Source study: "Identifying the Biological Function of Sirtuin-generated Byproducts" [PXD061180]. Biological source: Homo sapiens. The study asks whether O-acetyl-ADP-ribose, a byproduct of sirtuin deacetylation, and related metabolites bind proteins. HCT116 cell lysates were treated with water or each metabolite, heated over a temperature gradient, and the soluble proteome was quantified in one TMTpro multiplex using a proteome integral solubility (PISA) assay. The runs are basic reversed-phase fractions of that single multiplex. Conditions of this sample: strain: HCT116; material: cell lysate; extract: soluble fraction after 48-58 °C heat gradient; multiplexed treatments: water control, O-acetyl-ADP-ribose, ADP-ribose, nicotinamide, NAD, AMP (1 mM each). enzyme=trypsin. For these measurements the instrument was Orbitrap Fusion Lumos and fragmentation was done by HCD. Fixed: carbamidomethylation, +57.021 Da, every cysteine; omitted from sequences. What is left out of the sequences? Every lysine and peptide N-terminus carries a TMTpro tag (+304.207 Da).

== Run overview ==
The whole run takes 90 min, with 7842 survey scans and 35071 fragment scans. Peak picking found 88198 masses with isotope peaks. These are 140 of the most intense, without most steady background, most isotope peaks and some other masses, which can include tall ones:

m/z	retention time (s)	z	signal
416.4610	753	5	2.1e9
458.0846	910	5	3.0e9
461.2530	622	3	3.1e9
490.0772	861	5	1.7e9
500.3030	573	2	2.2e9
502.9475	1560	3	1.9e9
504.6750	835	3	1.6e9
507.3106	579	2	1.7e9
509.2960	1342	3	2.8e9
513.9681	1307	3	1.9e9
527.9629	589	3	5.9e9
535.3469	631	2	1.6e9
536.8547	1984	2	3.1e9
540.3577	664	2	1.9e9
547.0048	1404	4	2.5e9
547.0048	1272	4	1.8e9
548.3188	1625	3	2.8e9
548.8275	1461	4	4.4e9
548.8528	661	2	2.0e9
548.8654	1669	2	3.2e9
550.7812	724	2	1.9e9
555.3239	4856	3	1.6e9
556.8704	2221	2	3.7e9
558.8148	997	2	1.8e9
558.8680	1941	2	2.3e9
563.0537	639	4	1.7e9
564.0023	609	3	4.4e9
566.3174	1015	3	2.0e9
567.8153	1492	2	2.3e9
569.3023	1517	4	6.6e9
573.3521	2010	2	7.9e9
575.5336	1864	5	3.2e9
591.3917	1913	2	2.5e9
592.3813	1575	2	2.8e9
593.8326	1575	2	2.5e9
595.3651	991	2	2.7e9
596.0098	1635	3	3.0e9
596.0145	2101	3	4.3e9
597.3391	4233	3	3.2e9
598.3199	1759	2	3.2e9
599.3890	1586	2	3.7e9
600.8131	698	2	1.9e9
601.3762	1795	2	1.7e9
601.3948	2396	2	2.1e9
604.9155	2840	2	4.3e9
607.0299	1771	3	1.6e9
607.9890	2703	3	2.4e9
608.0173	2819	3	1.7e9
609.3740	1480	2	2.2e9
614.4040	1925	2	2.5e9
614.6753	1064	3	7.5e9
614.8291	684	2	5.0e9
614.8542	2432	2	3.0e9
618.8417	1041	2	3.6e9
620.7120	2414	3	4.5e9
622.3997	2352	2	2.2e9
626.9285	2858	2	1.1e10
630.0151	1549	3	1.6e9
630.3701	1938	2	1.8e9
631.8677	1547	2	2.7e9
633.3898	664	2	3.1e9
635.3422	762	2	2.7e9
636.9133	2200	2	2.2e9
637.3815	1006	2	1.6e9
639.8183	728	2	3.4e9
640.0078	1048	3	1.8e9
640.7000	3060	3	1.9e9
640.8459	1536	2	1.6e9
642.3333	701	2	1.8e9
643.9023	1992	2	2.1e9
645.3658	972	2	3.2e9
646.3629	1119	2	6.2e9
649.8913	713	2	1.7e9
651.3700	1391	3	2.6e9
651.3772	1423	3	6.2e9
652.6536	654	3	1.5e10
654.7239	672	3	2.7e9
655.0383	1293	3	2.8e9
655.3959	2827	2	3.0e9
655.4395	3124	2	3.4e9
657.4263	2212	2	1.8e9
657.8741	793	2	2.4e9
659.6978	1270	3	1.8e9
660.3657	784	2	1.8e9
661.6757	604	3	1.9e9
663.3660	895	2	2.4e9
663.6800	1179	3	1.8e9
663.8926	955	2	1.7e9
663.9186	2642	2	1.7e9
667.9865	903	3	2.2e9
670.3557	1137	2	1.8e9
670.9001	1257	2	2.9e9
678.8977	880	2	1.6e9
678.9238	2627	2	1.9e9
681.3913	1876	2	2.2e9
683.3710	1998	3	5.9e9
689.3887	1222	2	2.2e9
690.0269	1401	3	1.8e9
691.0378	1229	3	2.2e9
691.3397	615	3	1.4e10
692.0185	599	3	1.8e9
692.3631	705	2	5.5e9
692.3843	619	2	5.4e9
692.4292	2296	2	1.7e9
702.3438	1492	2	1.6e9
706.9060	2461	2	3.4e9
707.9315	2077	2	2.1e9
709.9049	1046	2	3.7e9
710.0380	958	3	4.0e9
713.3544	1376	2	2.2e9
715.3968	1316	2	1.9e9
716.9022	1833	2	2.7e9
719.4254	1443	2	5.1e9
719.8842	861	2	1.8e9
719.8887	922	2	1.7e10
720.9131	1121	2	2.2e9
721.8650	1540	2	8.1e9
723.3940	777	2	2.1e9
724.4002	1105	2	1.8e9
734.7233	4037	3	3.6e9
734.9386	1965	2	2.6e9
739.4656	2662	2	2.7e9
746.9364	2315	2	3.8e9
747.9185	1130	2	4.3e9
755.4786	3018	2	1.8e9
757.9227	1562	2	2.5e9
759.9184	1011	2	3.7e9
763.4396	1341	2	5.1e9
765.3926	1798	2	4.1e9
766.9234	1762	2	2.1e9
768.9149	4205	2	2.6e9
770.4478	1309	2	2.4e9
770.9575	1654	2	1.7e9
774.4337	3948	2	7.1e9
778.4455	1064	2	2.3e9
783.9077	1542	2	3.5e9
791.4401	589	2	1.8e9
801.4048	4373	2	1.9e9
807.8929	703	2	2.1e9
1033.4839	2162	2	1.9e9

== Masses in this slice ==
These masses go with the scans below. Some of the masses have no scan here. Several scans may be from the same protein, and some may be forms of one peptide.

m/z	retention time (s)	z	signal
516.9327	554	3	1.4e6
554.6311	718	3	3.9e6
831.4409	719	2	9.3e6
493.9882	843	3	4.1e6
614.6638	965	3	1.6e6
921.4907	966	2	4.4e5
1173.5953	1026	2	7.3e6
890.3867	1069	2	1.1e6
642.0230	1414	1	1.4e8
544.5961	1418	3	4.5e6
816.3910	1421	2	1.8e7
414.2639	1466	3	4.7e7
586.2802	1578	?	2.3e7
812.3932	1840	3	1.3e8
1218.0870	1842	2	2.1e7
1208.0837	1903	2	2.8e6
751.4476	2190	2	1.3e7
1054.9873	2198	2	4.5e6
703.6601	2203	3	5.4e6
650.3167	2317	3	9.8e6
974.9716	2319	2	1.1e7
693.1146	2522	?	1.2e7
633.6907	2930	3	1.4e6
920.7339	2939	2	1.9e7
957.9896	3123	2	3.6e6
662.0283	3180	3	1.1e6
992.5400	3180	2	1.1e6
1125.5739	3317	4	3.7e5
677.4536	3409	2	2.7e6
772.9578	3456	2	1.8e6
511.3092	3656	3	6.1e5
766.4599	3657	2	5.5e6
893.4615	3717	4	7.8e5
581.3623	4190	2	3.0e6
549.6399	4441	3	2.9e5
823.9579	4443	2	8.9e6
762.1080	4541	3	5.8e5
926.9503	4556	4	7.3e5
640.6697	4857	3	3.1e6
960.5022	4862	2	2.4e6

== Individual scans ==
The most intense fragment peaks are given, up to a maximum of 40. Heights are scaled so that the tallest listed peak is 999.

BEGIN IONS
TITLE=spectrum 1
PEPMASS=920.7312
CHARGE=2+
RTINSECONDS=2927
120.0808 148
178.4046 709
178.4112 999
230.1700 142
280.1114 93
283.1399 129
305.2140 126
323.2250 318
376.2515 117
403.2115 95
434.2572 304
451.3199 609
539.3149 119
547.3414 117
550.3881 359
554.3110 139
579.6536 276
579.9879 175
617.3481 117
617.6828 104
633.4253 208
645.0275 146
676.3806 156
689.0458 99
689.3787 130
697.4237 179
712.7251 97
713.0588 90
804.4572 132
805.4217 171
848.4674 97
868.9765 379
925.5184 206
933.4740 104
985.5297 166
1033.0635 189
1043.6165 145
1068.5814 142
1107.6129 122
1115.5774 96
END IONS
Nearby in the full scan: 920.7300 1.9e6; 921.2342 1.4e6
Putative IDs: none found

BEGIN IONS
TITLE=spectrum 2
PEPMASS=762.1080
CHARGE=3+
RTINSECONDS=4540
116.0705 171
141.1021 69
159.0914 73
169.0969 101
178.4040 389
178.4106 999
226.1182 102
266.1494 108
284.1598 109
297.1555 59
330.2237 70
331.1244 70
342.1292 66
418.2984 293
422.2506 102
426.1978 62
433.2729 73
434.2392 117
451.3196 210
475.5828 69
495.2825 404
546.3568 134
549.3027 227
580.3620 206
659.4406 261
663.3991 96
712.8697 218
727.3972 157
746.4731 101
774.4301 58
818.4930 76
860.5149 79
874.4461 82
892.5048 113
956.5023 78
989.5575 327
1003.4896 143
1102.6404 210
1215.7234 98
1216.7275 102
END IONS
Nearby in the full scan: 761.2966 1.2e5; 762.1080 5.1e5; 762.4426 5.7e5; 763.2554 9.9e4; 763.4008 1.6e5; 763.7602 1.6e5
Putative IDs: {"QLLSNELLLTQM[Oxidation]EK": 0.99}
Source protein: Exportin-5 (XPO5, Q9HAV4)
Ions assigned: 989.5575: b6 | 659.4406: b3 | 1102.6404: b7 | 451.3196: y1 | 580.3620: y2 | 727.3972: y3 | 546.3568: b2 | 892.5048: y5-64 | 1216.7275: b8 iso1 | 746.4731: b4 | 1215.7234: b8 | 663.3991: y3-64 | 860.5149: b5 | 956.5023: y5 | 433.2729: b1 | 331.1244: internal SNE

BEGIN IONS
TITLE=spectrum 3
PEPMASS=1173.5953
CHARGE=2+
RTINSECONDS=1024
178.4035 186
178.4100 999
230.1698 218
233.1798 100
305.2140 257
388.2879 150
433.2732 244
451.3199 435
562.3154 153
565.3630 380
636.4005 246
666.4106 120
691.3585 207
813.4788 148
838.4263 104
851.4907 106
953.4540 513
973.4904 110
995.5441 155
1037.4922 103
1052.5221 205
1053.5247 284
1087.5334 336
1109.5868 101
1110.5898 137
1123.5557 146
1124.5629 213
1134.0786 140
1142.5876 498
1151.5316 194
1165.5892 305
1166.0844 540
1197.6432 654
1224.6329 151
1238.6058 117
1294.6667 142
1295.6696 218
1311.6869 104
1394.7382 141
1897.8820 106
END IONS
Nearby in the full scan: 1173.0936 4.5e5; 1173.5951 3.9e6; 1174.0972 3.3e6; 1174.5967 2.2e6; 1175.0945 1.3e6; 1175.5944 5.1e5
Putative IDs: {"QEEFDVANNGSSQANK": 0.99}
Source protein: Tripeptidyl-peptidase 2 (TPP2, P29144)
Ions assigned: 953.4540: b5 | 451.3199: y1 | 565.3630: y2 | 305.2140: intact tag | 636.4005: y3 | 433.2732: b1 | 1295.6696: y10 iso1 | 691.3585: b3 | 1052.5221: b6 | 995.5441: y7 | 562.3154: b2 | 1123.5557: b7 | 1294.6667: y10 | 1110.5898: y8 iso1 | 851.4907: y5 | 838.4263: b4 | 1109.5868: y8

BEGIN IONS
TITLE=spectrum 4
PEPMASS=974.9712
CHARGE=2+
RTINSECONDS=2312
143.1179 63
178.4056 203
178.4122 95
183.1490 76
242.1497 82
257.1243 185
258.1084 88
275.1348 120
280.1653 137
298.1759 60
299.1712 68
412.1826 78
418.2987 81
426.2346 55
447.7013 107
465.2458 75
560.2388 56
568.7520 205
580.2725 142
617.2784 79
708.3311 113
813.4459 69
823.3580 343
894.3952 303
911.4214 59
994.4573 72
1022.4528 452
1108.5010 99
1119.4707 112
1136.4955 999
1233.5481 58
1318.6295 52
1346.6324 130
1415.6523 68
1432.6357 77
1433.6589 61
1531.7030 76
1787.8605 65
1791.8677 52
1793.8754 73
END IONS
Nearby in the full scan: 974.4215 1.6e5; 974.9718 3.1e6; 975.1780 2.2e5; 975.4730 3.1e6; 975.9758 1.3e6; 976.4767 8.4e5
Putative IDs: {"CDQDAQNPLSAGLQGA": 0.99}
Source protein: Dynactin subunit 2 (DCTN2, Q13561)
Ions assigned: 1136.4955: b7 | 1022.4528: b6 | 823.3580: b4 | 894.3952: b5 | 257.1243: y3-18 | 580.2725: b2 | 280.1653: internal PLS-18 | 1346.6324: b9 | 275.1348: y3 | 708.3311: b3 | 1119.4707: b7-17 | 1108.5010: a7 | 258.1084: y3-17 | 242.1497: internal LQ | 465.2458: b1 | 994.4573: a6 | 813.4459: y9 | 1415.6523: b10-18 | 299.1712: internal GLQ | 1433.6589: b10 | 298.1759: internal PLS | 1233.5481: b8 | 426.2346: internal PLSAG | 1318.6295: a9

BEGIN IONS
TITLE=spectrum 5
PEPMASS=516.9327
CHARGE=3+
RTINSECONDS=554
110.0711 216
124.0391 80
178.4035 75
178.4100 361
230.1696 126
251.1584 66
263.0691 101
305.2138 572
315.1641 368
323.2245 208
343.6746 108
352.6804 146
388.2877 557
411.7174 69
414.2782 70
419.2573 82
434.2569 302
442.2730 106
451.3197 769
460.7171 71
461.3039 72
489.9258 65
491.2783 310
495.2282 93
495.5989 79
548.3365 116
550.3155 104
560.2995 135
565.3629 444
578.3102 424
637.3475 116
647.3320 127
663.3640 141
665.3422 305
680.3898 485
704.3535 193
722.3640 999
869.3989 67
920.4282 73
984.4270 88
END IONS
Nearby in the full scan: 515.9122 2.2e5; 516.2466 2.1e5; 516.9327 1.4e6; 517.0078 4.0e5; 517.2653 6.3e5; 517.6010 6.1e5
Putative IDs: {"EGSSGM[Oxidation]DNK": 0.99}
Source protein: Bridge-like lipid transfer protein family member 3A (BLTP3A, Q6BDS2)
Ions assigned: 722.3640: b5 | 451.3197: y1 | 305.2138: intact tag | 680.3898: y3 | 565.3629: y2 | 578.3102: b3 | 491.2783: b2 | 665.3422: b4 | 434.2569: b1 | 704.3535: b5-18 | 663.3640: y3-17 | 560.2995: b3-18 | 647.3320: b4-18 | 548.3365: y2-17 | 637.3475: a4 | 550.3155: a3 | 263.0691: internal M[Oxidation]D | 984.4270: b7 | 495.5989: prec-64^3 | 920.4282: b7-64 | 869.3989: b6

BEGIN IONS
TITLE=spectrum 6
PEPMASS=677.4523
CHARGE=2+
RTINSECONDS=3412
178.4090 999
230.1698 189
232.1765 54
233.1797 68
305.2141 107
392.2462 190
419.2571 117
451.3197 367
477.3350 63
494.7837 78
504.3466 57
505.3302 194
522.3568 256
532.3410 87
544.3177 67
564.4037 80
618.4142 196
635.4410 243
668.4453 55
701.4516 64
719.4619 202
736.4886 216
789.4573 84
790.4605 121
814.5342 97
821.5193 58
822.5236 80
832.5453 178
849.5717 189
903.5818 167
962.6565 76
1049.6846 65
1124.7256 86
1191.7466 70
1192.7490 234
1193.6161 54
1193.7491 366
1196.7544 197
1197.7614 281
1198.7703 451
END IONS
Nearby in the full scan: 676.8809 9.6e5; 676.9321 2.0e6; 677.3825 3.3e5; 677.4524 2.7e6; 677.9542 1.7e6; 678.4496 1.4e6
Putative IDs: {"SILTLAK": 0.99}
Source protein: Serine/threonine-protein kinase SMG1 (SMG1, Q96Q15)
Ions assigned: 451.3197: y1 | 522.3568: y2 | 635.4410: y3 | 736.4886: y4 | 719.4619: b4 | 618.4142: b3 | 505.3302: b2 | 392.2462: b1 | 849.5717: y5 | 832.5453: b5 | 903.5818: b6 | 305.2141: intact tag | 814.5342: b5-18 | 962.6565: y6 | 701.4516: b4-18 | 477.3350: a2 | 504.3466: y2-18 | 668.4453: prec-18^2

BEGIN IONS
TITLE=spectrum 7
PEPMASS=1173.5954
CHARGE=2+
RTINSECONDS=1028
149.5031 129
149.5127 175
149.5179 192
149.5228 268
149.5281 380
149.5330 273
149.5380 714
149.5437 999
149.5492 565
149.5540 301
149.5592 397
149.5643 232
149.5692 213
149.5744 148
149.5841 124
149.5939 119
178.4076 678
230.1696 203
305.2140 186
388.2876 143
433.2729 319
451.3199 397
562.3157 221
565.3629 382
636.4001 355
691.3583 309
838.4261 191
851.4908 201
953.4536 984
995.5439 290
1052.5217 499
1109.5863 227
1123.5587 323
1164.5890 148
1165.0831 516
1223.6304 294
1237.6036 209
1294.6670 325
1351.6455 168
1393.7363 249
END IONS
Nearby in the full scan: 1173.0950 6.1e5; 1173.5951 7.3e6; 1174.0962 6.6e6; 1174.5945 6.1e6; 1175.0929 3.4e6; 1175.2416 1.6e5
Same precursor as scan 3 and at about the same time. Shared peaks include that scan's b7, y1, y2, y3, y5, y7, y8 and y10.
Putative IDs: {"QEEFDVANNGSSQANK": 0.99}
Source protein: Tripeptidyl-peptidase 2 (TPP2, P29144)
Ions assigned: 953.4536: b5 | 1165.0831: prec-17^2 | 1052.5217: b6 | 451.3199: y1 | 565.3629: y2 | 636.4001: y3 | 1294.6670: y10 | 1123.5587: b7 | 433.2729: b1 | 691.3583: b3 | 1223.6304: y9 | 995.5439: y7 | 1393.7363: y11 | 1109.5863: y8 | 562.3157: b2 | 1237.6036: b8 | 851.4908: y5 | 838.4261: b4 | 305.2140: intact tag | 1351.6455: b9 | 1164.5890: prec-18^2

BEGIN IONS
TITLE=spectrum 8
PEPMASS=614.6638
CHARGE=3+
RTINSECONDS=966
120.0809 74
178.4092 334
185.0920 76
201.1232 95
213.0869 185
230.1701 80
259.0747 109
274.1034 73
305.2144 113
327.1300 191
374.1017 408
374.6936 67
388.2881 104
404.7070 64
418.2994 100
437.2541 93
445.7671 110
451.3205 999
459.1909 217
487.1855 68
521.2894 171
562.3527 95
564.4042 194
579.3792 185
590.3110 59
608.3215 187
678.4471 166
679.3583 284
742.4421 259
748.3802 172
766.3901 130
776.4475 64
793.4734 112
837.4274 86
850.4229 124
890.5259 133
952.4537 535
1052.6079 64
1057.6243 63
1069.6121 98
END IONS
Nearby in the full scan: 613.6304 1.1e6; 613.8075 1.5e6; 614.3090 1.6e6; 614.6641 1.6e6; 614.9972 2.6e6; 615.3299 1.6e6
Putative IDs: {"TDSASADPDNLK": 0.99}
Source protein: Serine/threonine-protein kinase SMG1 (SMG1, Q96Q15)
Ions assigned: 451.3205: y1 | 952.4537: b7 | 679.3583: b4 | 564.4042: y2 | 327.1300: internal PDN | 608.3215: b3 | 213.0869: internal DP | 748.3802: b5-18 | 521.2894: b2 | 678.4471: y3 | 890.5259: y5 | 766.3901: b5 | 305.2144: intact tag | 793.4734: y4 | 445.7671: y5^2 | 437.2541: y5-17^2 | 837.4274: b6 | 185.0920: internal DP-28 | 274.1034: internal DSA | 776.4475: y4-17 | 590.3110: b3-18

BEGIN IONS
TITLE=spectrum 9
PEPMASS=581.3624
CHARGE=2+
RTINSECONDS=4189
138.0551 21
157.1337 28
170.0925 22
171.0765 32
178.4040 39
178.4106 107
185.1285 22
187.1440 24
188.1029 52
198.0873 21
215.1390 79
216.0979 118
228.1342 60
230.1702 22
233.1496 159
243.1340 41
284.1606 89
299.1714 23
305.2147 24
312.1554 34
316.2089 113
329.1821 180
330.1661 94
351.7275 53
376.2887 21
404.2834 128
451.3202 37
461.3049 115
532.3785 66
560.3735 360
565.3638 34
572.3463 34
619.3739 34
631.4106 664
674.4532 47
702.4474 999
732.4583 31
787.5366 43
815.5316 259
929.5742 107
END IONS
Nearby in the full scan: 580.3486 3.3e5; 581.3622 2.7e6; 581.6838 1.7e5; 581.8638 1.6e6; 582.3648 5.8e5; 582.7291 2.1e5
Putative IDs: {"VGVAALNTL": 0.99}
Source protein: Exportin-5 (XPO5, Q9HAV4)
Ions assigned: 702.4474: b5 | 631.4106: b4 | 560.3735: b3 | 815.5316: b6 | 329.1821: y3-18 | 233.1496: y2 | 404.2834: b1 | 216.0979: internal NT | 461.3049: b2 | 929.5742: b7 | 330.1661: y3-17 | 215.1390: y2-18 | 532.3785: a3 | 228.1342: internal LN | 188.1029: internal NT-28 | 674.4532: a5 | 787.5366: a6 | 157.1337: internal AL-28 | 305.2147: intact tag | 299.1714: internal ALN | 185.1285: internal AL | 198.0873: internal NT-18 | 376.2887: a1

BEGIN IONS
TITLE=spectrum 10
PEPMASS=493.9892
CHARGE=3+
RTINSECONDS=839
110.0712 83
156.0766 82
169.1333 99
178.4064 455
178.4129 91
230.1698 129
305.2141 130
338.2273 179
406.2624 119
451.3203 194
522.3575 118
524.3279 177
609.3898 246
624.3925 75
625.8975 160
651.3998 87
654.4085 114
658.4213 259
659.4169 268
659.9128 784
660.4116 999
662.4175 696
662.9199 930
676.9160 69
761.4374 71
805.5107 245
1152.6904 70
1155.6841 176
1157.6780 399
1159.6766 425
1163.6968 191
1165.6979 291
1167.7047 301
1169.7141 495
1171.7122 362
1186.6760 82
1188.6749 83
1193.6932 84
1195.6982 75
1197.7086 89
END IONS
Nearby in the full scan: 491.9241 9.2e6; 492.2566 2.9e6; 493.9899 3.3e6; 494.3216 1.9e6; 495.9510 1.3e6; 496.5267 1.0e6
Putative IDs: {"TLRPVSAK": 0.85}
Source protein: Tripeptidyl-peptidase 2 (TPP2, P29144)
Ions assigned: 658.4213: b3-17 | 609.3898: y3 | 805.5107: y5 | 451.3203: y1 | 338.2273: b3^2 | 305.2141: intact tag | 406.2624: b1 | 522.3575: y2

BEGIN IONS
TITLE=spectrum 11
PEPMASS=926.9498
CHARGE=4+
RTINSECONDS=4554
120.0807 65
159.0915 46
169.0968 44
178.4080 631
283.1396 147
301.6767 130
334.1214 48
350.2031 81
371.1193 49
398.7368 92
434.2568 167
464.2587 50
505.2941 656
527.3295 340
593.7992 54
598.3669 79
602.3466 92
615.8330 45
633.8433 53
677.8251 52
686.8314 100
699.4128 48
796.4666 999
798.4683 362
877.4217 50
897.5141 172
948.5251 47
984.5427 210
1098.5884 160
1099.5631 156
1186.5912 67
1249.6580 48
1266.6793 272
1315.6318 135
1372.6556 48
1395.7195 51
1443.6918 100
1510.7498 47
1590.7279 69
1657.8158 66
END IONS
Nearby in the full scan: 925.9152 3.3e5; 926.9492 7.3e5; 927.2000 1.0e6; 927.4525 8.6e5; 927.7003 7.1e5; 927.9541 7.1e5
Putative IDs: {"EAPPVEGDSEGAM[Oxidation]WTAVFDEPANSTPTAPGVVR": 0.99}
Source protein: Serine/threonine-protein phosphatase 6 regulatory subunit 2 (PPP6R2, O75170)
Ions assigned: 796.4666: y8 | 505.2941: b2 | 798.4683: b5 | 527.3295: y5 | 1266.6793: y13 | 897.5141: y9 | 434.2568: b1 | 1098.5884: y11 | 1099.5631: b8 | 283.1396: internal PAN | 1315.6318: b10 | 1443.6918: b12 | 602.3466: b3 | 398.7368: y8^2 | 598.3669: y6 | 1590.7279: b13 | 1186.5912: b9 | 1657.8158: y16 | 120.0807: F immonium | 633.8433: y13^2 | 1395.7195: y14 | 1249.6580: y13-17 | 1372.6556: b11 | 334.1214: internal M[Oxidation]W | 1510.7498: y15 | 159.0915: W immonium | 169.0968: internal AP

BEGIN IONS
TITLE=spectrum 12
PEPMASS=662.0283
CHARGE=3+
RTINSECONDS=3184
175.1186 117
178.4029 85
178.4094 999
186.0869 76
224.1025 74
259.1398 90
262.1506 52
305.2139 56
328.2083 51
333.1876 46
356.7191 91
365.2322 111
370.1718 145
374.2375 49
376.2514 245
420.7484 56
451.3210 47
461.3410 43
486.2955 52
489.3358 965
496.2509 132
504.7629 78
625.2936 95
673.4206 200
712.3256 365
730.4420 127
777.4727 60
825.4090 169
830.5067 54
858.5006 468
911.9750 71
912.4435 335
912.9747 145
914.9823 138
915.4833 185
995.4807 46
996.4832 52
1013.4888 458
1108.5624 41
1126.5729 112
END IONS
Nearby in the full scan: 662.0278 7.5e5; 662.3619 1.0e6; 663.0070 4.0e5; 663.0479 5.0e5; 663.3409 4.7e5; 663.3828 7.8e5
Putative IDs: {"ALPSGQLTSLSEYASR": 0.99}
Source protein: Heat shock protein 75 kDa, mitochondrial (TRAP1, Q12931)
Ions assigned: 489.3358: b2 | 858.5006: b6 | 1013.4888: y9 | 712.3256: y6 | 912.4435: y8 | 376.2514: b1 | 673.4206: b4 | 825.4090: y7 | 370.1718: internal PSGQ | 496.2509: y4 | 730.4420: b5 | 175.1186: y1 | 1126.5729: y10 | 625.2936: y5 | 186.0869: internal GQ | 305.2139: intact tag | 830.5067: a6 | 996.4832: y9-18 iso1 | 262.1506: y2 | 995.4807: y9-18 | 333.1876: y3 | 461.3410: a2 | 1108.5624: y10-18

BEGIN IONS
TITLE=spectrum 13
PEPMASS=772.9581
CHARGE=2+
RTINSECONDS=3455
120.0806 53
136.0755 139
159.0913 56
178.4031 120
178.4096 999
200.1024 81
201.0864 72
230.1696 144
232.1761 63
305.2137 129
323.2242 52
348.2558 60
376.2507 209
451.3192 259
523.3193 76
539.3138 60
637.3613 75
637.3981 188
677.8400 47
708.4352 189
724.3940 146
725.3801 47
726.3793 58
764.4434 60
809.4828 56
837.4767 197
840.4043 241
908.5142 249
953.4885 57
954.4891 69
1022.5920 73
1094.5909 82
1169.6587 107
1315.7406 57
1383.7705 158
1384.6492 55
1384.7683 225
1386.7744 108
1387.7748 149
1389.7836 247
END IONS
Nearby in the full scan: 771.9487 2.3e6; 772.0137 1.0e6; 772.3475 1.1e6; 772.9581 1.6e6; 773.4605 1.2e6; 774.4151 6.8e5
Putative IDs: {"AFNSLAWK": 0.99}
Source protein: Exportin-5 (XPO5, Q9HAV4)
Ions assigned: 451.3192: y1 | 908.5142: b6 | 376.2507: b1 | 837.4767: b5 | 708.4352: y3 | 637.3981: y2 | 724.3940: b4 | 305.2137: intact tag | 1169.6587: y7 | 1094.5909: b7 | 523.3193: b2 | 637.3613: b3 | 1022.5920: y6 | 764.4434: prec-17^2 | 348.2558: a1 | 159.0913: W immonium | 809.4828: a5 | 120.0806: F immonium

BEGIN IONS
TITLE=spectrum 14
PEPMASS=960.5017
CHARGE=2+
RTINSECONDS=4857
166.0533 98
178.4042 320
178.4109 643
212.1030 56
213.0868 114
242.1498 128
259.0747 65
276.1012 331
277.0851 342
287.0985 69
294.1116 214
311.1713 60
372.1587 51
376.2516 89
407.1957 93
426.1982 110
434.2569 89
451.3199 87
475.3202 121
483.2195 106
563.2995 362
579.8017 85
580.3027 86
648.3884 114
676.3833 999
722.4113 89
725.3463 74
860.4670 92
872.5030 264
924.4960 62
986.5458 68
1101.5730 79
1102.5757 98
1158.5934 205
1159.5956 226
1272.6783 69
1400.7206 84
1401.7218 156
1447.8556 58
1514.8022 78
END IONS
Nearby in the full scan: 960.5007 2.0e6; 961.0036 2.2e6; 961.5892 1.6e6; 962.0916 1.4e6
Putative IDs: {"EEIPVNDGIELLQM[Oxidation]": 0.99}
Source protein: Exportin-5 (XPO5, Q9HAV4)
Ions assigned: 676.3833: b3 | 563.2995: b2 | 277.0851: y2-17 | 276.1012: y2-18 | 872.5030: b5 | 1159.5956: b8 iso1 | 294.1116: y2 | 1158.5934: b8 | 242.1498: internal LQ | 648.3884: a3 | 426.1982: internal PVND | 483.2195: internal PVNDG | 166.0533: y1 | 1102.5757: b7 iso1 | 407.1957: y3 | 434.2569: b1 | 1400.7206: b10 | 1101.5730: b7 | 287.0985: internal NDG | 986.5458: b6 | 311.1713: internal PVN

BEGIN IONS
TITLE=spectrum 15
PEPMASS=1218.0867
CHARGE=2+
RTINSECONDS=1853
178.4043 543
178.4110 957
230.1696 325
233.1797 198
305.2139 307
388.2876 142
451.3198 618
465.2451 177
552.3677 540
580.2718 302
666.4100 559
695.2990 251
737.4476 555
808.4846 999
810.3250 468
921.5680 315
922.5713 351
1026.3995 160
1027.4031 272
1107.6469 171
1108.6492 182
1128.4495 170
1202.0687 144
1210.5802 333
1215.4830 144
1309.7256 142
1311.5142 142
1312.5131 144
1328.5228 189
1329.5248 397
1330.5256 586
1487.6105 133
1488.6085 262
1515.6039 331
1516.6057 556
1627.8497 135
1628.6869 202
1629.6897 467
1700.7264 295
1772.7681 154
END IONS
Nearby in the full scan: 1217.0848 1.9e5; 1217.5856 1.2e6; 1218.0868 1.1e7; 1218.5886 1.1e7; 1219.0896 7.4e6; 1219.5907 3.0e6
Putative IDs: {"CDDDSETSNWIAANTK": 0.99}
Source protein: E3 ubiquitin-protein ligase ARIH1 (ARIH1, Q9Y4X5)
Ions assigned: 808.4846: y5 | 451.3198: y1 | 666.4100: y3 | 737.4476: y4 | 552.3677: y2 | 810.3250: b4 | 922.5713: y6 iso1 | 921.5680: y6 | 305.2139: intact tag | 580.2718: b2 | 695.2990: b3 | 1328.5228: b9 | 1108.6492: y7 iso1 | 465.2451: b1 | 1107.6469: y7 | 1026.3995: b6

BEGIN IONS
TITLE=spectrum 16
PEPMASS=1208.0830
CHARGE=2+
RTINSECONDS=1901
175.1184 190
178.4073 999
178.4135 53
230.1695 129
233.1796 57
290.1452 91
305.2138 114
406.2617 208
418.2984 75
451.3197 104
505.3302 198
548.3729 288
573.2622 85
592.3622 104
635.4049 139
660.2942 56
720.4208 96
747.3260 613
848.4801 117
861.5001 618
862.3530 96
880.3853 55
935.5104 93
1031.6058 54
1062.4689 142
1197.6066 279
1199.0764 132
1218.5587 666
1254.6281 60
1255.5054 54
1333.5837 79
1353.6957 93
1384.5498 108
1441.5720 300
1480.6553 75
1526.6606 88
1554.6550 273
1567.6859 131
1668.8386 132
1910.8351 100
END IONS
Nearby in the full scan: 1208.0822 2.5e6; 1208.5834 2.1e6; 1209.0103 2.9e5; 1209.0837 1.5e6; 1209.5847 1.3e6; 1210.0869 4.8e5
Putative IDs: {"TVSQQSFDGVSLDSSGPEDR": 0.99}
Source protein: Bridge-like lipid transfer protein family member 3A (BLTP3A, Q6BDS2)
Ions assigned: 1218.5587: y12 | 747.3260: y7 | 1197.6066: b8 | 406.2617: b1 | 505.3302: b2 | 175.1184: y1 | 1062.4689: y10 | 1668.8386: b13 | 1199.0764: prec-18^2 | 1567.6859: y15 | 848.4801: b5 | 305.2138: intact tag | 592.3622: b3 | 1910.8351: y18 | 862.3530: y8 | 720.4208: b4 | 1353.6957: b10 | 935.5104: b6 | 290.1452: y2 | 573.2622: y5 | 1333.5837: y13 | 1480.6553: y14 | 1254.6281: b9 | 660.2942: y6

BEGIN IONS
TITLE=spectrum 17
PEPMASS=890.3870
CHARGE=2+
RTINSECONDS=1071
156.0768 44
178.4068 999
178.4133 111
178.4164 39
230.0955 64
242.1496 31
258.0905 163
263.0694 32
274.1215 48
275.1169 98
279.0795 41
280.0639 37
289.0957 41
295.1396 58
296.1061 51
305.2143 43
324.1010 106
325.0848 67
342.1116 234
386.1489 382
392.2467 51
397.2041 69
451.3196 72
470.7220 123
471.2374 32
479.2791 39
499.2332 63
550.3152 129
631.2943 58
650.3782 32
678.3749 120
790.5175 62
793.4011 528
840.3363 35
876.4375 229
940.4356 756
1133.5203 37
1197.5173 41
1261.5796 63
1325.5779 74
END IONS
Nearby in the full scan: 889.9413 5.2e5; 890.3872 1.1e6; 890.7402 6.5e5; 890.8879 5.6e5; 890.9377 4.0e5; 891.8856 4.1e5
Putative IDs: {"SSAQDM[Oxidation]PCQICY": 0.99}
Source protein: E3 ubiquitin-protein ligase ARIH1 (ARIH1, Q9Y4X5)
Ions assigned: 940.4356: b6 | 793.4011: b5 | 386.1489: internal PCQ | 342.1116: y2 | 876.4375: b6-64 | 550.3152: b3 | 678.3749: b4 | 324.1010: y2-18 | 1325.5779: b9 | 1261.5796: b9-64 | 499.2332: internal PCQI | 392.2467: b1 | 305.2143: intact tag | 1197.5173: b8 | 479.2791: b2 | 1133.5203: b8-64 | 840.3363: y6 | 650.3782: a4

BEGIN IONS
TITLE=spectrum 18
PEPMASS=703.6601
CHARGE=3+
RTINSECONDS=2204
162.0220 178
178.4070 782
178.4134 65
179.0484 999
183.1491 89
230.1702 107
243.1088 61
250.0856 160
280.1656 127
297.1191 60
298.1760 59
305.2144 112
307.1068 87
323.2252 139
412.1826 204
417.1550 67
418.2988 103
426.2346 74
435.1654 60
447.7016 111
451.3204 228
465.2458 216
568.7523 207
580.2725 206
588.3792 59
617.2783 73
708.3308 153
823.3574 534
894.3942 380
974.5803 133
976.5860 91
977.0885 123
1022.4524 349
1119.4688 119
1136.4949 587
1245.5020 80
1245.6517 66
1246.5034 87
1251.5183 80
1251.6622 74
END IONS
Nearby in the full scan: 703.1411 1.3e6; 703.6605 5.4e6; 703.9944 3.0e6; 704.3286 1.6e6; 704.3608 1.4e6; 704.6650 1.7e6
Against scan 4, the neutral mass is about 160.03 Da heavier. Recurring here: that scan's b1, b2, b3, b4, b5, b6 and b7. Shifted by that mass: scan 4's y3 to 435.1654 (y4 here).
Putative IDs: {"CDQDAQNPLSAGLQGAC": 0.99}
Source protein: Dynactin subunit 2 (DCTN2, Q13561)
Ions assigned: 179.0484: y1 | 1136.4949: b7 | 823.3574: b4 | 894.3942: b5 | 1022.4524: b6 | 465.2458: b1 | 580.2725: b2 | 250.0856: y2 | 708.3308: b3 | 280.1656: internal PLS-18 | 1119.4688: b7-17 | 305.2144: intact tag | 307.1068: y3 | 426.2346: internal PLSAG | 417.1550: y4-18 | 243.1088: internal QN | 435.1654: y4 | 298.1760: internal PLS

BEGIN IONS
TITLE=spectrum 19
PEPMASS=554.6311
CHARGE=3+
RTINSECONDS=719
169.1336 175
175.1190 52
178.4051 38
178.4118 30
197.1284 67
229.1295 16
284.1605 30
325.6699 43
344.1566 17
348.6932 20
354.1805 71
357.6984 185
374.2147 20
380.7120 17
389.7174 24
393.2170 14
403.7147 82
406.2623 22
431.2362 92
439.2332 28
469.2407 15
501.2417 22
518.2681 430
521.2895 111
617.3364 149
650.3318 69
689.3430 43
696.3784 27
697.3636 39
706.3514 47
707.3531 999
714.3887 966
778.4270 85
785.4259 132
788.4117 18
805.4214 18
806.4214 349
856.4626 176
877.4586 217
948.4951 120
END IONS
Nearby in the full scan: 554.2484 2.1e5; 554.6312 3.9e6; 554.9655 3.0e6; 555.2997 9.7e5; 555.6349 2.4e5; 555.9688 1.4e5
Putative IDs: {"TDEGVAAPVSGGAAR": 0.99}
Source protein: Bridge-like lipid transfer protein family member 3A (BLTP3A, Q6BDS2)
Ions assigned: 707.3531: b4 | 714.3887: y8 | 518.2681: y6 | 806.4214: b5 | 877.4586: b6 | 357.6984: y8^2 | 856.4626: y10 | 169.1336: internal PV-28 | 617.3364: y7 | 785.4259: y9 | 948.4951: b7 | 521.2895: b2 | 431.2362: y5 | 778.4270: a5 | 650.3318: b3 | 197.1284: internal PV | 175.1190: y1 | 689.3430: b4-18 | 697.3636: y8-17 | 284.1605: internal PVS | 696.3784: y8-18 | 406.2623: b1 | 501.2417: y6-17 | 348.6932: y8-18^2 | 374.2147: y4 | 788.4117: b5-18 | 229.1295: y2-17 | 469.2407: internal PVSGGA | 393.2170: y9^2

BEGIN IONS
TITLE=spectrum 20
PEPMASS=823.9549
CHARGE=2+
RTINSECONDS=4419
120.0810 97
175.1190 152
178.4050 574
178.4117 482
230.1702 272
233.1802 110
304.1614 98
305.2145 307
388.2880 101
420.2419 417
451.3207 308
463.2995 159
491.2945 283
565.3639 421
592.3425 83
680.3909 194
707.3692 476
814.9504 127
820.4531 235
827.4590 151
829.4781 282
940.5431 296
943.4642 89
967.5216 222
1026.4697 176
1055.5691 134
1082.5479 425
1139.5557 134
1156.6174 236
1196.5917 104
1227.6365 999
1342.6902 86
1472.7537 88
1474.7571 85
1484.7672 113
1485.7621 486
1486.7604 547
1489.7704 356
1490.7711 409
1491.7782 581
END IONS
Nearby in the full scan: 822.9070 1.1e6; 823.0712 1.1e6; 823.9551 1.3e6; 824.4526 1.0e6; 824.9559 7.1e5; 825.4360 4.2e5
Putative IDs: {"WTDLFDNK": 0.99}
Source protein: Tripeptidyl-peptidase 2 (TPP2, P29144)
Ions assigned: 707.3692: b3 | 1082.5479: b6 | 565.3639: y2 | 451.3207: y1 | 305.2145: intact tag | 940.5431: y5 | 491.2945: b1 | 1156.6174: y7 | 820.4531: b4 | 967.5216: b5 | 680.3909: y3 | 463.2995: a1 | 827.4590: y4 | 1055.5691: y6 | 814.9504: prec-18^2 | 1196.5917: b7 | 120.0810: F immonium | 592.3425: b2

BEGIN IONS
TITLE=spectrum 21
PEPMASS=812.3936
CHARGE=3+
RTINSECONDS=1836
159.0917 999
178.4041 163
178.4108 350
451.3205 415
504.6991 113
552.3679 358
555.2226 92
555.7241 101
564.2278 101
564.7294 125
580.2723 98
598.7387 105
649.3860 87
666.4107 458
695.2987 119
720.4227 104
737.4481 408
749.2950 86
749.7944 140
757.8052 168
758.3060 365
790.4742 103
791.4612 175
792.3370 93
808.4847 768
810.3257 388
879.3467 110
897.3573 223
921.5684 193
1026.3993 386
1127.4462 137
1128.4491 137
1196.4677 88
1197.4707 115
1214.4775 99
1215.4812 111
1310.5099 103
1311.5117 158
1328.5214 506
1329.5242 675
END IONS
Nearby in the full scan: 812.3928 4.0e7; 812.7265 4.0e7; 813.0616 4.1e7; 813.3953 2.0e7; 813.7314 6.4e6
The same neutral mass as scan 15, at another charge and at about the same time. Shared peaks include scan 15's b6, b9, y1, y2, y3, y4, y5 and y6.
Putative IDs: {"CDDDSETSNWIAANTK": 0.99}
Source protein: E3 ubiquitin-protein ligase ARIH1 (ARIH1, Q9Y4X5)
Ions assigned: 159.0917: W immonium | 808.4847: y5 | 1329.5242: b9 iso1 | 1328.5214: b9 | 666.4107: y3 | 451.3205: y1 | 737.4481: y4 | 810.3257: b4 | 1026.3993: b6 | 552.3679: y2 | 897.3573: b5 | 921.5684: y6 | 791.4612: y5-17 | 1311.5117: b9-18 iso1 | 1128.4491: b7 iso1 | 1127.4462: b7 | 695.2987: b3 | 1197.4707: b8-18 iso1 | 1215.4812: b8 iso1 | 879.3467: b5-18 | 720.4227: y4-17 | 790.4742: y5-18 | 1310.5099: b9-18 | 1214.4775: b8 | 580.2723: b2 | 1196.4677: b8-18 | 649.3860: y3-17

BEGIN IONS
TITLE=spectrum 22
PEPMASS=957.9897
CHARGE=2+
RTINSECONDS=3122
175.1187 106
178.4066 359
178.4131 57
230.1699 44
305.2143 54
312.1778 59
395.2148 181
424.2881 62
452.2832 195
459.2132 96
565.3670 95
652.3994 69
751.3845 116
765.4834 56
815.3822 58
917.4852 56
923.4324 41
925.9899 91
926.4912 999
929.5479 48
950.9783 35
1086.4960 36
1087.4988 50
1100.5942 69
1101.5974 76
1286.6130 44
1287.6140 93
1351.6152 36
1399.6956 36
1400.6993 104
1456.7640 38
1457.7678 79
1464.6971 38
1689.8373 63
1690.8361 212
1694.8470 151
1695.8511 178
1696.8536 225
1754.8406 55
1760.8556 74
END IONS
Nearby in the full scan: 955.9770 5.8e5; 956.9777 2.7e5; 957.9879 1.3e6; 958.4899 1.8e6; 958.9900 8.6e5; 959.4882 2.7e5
Putative IDs: {"FLSLYGDQIDM[Oxidation]HR": 0.99}
Source protein: Isochorismatase domain-containing protein 1 (ISOC1, Q96CN7)
Ions assigned: 452.2832: b1 | 395.2148: y3-64 | 751.3845: y6-64 | 175.1187: y1 | 459.2132: y3 | 565.3670: b2 | 925.9899: prec-64^2 | 1101.5974: b7 iso1 | 652.3994: b3 | 1100.5942: b7 | 424.2881: a1 | 312.1778: y2 | 815.3822: y6 | 765.4834: b4 | 305.2143: intact tag | 1286.6130: y11-64 | 923.4324: y8-64 | 1456.7640: b10 | 1086.4960: y9-64 | 1399.6956: y12-64

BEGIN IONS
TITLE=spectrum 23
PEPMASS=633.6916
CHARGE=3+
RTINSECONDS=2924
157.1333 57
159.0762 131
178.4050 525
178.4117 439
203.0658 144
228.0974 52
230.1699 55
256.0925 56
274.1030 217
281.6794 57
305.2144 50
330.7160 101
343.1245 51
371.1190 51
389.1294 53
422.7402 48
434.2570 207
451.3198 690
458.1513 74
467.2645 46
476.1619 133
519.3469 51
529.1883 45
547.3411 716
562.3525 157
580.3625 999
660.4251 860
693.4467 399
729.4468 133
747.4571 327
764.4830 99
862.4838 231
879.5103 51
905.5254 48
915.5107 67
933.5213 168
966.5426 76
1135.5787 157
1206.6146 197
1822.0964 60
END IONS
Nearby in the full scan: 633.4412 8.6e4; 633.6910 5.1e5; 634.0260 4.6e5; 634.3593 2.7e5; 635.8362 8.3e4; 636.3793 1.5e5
Putative IDs: {"ELISN[Deamidated]ASDALEK": 0.99}
Source protein: Heat shock protein 75 kDa, mitochondrial (TRAP1, Q12931)
Ions assigned: 580.3625: y2 | 660.4251: b3 | 547.3411: b2 | 451.3198: y1 | 693.4467: y3 | 747.4571: b4 | 862.4838: b5 | 274.1030: internal SN[Deamidated]A | 434.2570: b1 | 1206.6146: b9 | 933.5213: b6 | 562.3525: y2-18 | 1135.5787: b8 | 203.0658: internal SN[Deamidated] | 729.4468: b4-18 | 159.0762: internal AS | 764.4830: y4 | 966.5426: y6 | 915.5107: b6-18 | 281.6794: y2-18^2 | 256.0925: internal SN[Deamidated]A-18 | 389.1294: internal N[Deamidated]ASD | 879.5103: y5 | 519.3469: a2 | 305.2144: intact tag | 905.5254: a6

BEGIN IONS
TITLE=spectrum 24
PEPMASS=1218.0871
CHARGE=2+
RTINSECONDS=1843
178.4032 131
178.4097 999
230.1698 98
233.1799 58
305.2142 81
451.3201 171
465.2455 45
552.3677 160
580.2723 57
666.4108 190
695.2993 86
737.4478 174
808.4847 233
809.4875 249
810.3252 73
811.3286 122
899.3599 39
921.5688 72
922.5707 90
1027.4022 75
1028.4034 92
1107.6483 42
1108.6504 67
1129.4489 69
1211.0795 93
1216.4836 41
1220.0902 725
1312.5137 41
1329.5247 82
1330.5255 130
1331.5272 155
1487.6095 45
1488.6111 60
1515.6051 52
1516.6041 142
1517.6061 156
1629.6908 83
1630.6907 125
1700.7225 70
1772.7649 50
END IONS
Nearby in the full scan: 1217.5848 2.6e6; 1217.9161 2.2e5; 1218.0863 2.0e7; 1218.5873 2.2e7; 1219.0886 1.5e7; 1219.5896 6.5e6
Same neutral mass as scan 21, at another charge and at about the same time. Recurring here: that scan's b3, b4, y1, y2, y3, y4, y5 and y6.
Putative IDs: {"CDDDSETSNWIAANTK": 0.99}
Source protein: E3 ubiquitin-protein ligase ARIH1 (ARIH1, Q9Y4X5)
Ions assigned: 808.4847: y5 | 666.4108: y3 | 737.4478: y4 | 451.3201: y1 | 552.3677: y2 | 695.2993: b3 | 305.2142: intact tag | 810.3252: b4 | 921.5688: y6 | 580.2723: b2 | 465.2455: b1 | 1107.6483: y7

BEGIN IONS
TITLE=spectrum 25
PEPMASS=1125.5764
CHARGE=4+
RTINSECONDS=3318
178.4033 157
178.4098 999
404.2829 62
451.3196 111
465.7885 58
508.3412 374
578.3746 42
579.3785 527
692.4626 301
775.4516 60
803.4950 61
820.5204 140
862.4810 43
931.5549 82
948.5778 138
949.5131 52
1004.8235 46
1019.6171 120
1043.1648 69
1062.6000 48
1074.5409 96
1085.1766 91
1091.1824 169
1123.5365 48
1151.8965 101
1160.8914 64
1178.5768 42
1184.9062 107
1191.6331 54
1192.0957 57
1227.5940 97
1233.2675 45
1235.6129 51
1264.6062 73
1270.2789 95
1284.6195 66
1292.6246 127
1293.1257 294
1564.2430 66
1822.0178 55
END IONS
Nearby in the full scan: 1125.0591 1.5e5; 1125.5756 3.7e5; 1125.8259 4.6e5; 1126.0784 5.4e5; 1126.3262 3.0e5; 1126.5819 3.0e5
Putative IDs: {"VLEESSIENQDVSQERPHSN[Deamidated]GELQDSGPLAQQLAGK": 0.45, "VLEESSIEN[Deamidated]QDVSQERPHSNGELQDSGPLAQQLAGK": 0.10}
The site of the modification is ambiguous.
Source protein: Bridge-like lipid transfer protein family member 3A (BLTP3A, Q6BDS2), if the peptide is right
Ions assigned under the best match: 579.3785: y3 | 508.3412: y2 | 692.4626: y4 | 1293.1257: b20^2 iso1 | 820.5204: y5 | 948.5778: y6 | 1292.6246: b20^2 | 1019.6171: y7 | 451.3196: y1 | 1074.5409: b16^2 | 931.5549: y6-17 | 1160.8914: b29^3 | 404.2829: b1 | 803.4950: y5-17 | 775.4516: b4 | 1191.6331: b8 | 949.5131: b6 | 1062.6000: b7 | 862.4810: b5

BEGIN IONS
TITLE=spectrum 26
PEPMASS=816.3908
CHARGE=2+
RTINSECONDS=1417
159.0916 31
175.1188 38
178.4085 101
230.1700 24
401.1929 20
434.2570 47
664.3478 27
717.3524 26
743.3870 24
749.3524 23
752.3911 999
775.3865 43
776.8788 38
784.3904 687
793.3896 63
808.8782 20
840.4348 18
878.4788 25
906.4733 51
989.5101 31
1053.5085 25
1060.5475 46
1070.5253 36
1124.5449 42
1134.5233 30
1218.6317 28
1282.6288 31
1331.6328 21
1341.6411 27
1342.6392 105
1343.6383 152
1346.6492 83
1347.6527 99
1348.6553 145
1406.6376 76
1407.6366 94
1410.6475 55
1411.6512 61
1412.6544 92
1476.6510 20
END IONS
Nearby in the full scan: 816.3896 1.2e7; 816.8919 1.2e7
Putative IDs: {"ETEELM[Oxidation]AWM[Oxidation]R": 0.90}
Source protein: Heat shock protein 75 kDa, mitochondrial (TRAP1, Q12931)
Ions assigned: 784.3904: prec-64^2 | 793.3896: b4 | 906.4733: b5 | 434.2570: b1 | 1060.5475: b7-64 | 775.3865: b4-18 | 1124.5449: b7 | 175.1188: y1 | 989.5101: b6-64 | 159.0916: W immonium | 1134.5233: y9-64 | 664.3478: b3 | 1053.5085: b6 | 878.4788: a5

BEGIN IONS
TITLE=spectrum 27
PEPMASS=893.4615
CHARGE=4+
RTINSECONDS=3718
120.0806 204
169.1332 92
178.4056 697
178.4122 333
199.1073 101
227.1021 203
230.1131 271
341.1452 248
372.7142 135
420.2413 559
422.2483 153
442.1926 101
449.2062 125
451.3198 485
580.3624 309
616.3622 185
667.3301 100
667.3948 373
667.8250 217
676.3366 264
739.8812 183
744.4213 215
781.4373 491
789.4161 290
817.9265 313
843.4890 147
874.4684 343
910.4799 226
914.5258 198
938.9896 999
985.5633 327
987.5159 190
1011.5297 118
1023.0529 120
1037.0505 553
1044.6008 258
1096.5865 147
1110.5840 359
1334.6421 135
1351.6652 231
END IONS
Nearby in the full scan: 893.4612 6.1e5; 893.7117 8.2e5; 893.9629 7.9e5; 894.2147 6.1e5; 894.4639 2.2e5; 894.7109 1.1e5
Putative IDs: {"DPVQVAAPSDHGVGIEPVFPENTENSEK": 0.99}
Source protein: Tripeptidyl-peptidase 2 (TPP2, P29144)
Ions assigned: 938.9896: b16^2 | 420.2413: b1 | 1037.0505: b18^2 | 781.4373: y4 | 451.3198: y1 | 667.3948: y3 | 1110.5840: b19^2 | 874.4684: b15^2 | 985.5633: b7 | 817.9265: b14^2 | 580.3624: y2 | 789.4161: b13^2 | 676.3366: y9^2 | 341.1452: internal PEN | 1351.6652: y9 | 910.4799: y5 | 667.8250: y9-17^2 | 744.4213: b4 | 120.0806: F immonium | 227.1021: internal EP | 914.5258: b6 | 987.5159: b17^2 | 616.3622: b3 | 739.8812: b12^2 | 843.4890: b5 | 1334.6421: y9-17 | 1011.5297: y6 | 442.1926: internal PENT | 199.1073: internal EP-28 | 667.3301: y9-18^2

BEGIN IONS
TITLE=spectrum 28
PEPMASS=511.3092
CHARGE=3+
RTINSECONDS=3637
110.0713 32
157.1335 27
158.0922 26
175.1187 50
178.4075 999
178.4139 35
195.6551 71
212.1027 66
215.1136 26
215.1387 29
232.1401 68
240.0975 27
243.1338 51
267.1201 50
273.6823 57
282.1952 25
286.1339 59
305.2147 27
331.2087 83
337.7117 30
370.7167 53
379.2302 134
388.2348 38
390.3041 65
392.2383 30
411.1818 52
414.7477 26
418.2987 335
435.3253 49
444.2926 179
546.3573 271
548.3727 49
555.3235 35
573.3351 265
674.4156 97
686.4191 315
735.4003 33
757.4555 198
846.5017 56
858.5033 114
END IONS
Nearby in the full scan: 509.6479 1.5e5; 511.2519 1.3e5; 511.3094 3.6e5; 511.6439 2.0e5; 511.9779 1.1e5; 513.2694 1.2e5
Putative IDs: {"IQQTALELVGR": 0.99}
Source protein: Isochorismatase domain-containing protein 1 (ISOC1, Q96CN7)
Ions assigned: 418.2987: b1 | 686.4191: y6 | 546.3573: b2 | 573.3351: y5 | 757.4555: y7 | 444.2926: y4 | 379.2302: y7^2 | 858.5033: y8 | 674.4156: b3 | 331.2087: y3 | 232.1401: y2 | 390.3041: a1 | 846.5017: b5 | 370.7167: y7-17^2 | 243.1338: internal LE | 175.1187: y1 | 555.3235: y5-18 | 215.1387: internal LE-28 | 305.2147: intact tag | 158.0922: y1-17 | 215.1136: y2-17

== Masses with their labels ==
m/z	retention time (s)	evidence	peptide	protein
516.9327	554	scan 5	EGSSGM[Oxidation]DNK	BLTP3A
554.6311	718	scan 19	TDEGVAAPVSGGAAR	BLTP3A
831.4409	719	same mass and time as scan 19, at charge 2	TDEGVAAPVSGGAAR	BLTP3A
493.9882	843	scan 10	TLRPVSAK	TPP2
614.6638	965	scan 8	TDSASADPDNLK	SMG1
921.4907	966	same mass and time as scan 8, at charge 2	TDSASADPDNLK	SMG1
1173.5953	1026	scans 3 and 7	QEEFDVANNGSSQANK	TPP2
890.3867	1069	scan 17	SSAQDM[Oxidation]PCQICY	ARIH1
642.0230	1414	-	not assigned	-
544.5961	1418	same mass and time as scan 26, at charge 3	ETEELM[Oxidation]AWM[Oxidation]R	TRAP1
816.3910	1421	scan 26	ETEELM[Oxidation]AWM[Oxidation]R	TRAP1
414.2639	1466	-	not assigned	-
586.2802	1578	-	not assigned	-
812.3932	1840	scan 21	CDDDSETSNWIAANTK	ARIH1
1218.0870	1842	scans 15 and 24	CDDDSETSNWIAANTK	ARIH1
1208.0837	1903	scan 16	TVSQQSFDGVSLDSSGPEDR	BLTP3A
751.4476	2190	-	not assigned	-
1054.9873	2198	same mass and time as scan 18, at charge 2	CDQDAQNPLSAGLQGAC	DCTN2
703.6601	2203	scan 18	CDQDAQNPLSAGLQGAC	DCTN2
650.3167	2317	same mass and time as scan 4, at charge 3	CDQDAQNPLSAGLQGA	DCTN2
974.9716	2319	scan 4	CDQDAQNPLSAGLQGA	DCTN2
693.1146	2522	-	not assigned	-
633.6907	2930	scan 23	ELISN[Deamidated]ASDALEK	TRAP1
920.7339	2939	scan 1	not assigned	-
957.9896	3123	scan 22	FLSLYGDQIDM[Oxidation]HR	ISOC1
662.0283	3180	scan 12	ALPSGQLTSLSEYASR	TRAP1
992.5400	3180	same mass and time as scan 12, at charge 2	ALPSGQLTSLSEYASR	TRAP1
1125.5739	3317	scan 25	VLEESSIENQDVSQERPHSN[Deamidated]GELQDSGPLAQQLAGK (only a guess)	BLTP3A, if the peptide is right
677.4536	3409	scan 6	SILTLAK	SMG1
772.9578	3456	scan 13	AFNSLAWK	XPO5
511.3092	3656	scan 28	IQQTALELVGR	ISOC1
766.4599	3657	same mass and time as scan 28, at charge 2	IQQTALELVGR	ISOC1
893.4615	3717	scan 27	DPVQVAAPSDHGVGIEPVFPENTENSEK	TPP2
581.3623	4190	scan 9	VGVAALNTL	XPO5
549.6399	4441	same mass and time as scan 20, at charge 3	WTDLFDNK	TPP2
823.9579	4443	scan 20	WTDLFDNK	TPP2
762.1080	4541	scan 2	QLLSNELLLTQM[Oxidation]EK	XPO5
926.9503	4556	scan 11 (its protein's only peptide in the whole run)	EAPPVEGDSEGAM[Oxidation]WTAVFDEPANSTPTAPGVVR	PPP6R2 (rests on one peptide)
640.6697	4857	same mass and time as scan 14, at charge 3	EEIPVNDGIELLQM[Oxidation]	XPO5
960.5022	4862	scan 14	EEIPVNDGIELLQM[Oxidation]	XPO5

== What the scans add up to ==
- Scans 2, 9, 13 and 14: 4 peptides of Exportin-5 (XPO5, Q9HAV4). These scans cover residues 223-231, 524-537, 632-645 and 1032-1039 of its 1204 residues.
- Scans 3, 7, 10, 20 and 27: 4 peptides of Tripeptidyl-peptidase 2 (TPP2, P29144). These scans cover residues 153-168, 537-564, 796-803 and 1173-1180 of its 1249 residues.
- Scans 4 and 18: 2 peptides of Dynactin subunit 2 (DCTN2, Q13561). These scans cover residues 240-256 of its 401 residues.
- Scans 5, 16 and 19: 3 peptides of Bridge-like lipid transfer protein family member 3A (BLTP3A, Q6BDS2). These scans cover residues 796-804, 1078-1092 and 1101-1120 of its 1440 residues. Scan 25 may belong here too.
- Scans 6 and 8: 2 peptides of Serine/threonine-protein kinase SMG1 (SMG1, Q96Q15). These scans cover residues 32-43 and 1524-1530 of its 3661 residues.
- Scans 12, 23 and 26: 3 peptides of Heat shock protein 75 kDa, mitochondrial (TRAP1, Q12931). These scans cover residues 115-126, 474-489 and 578-587 of its 704 residues.
- Scans 15, 17, 21 and 24: 2 peptides of E3 ubiquitin-protein ligase ARIH1 (ARIH1, Q9Y4X5). These scans cover residues 179-190 and 327-342 of its 557 residues.
- Scans 22 and 28: 2 peptides of Isochorismatase domain-containing protein 1 (ISOC1, Q96CN7). These scans cover residues 54-66 and 216-226 of its 298 residues.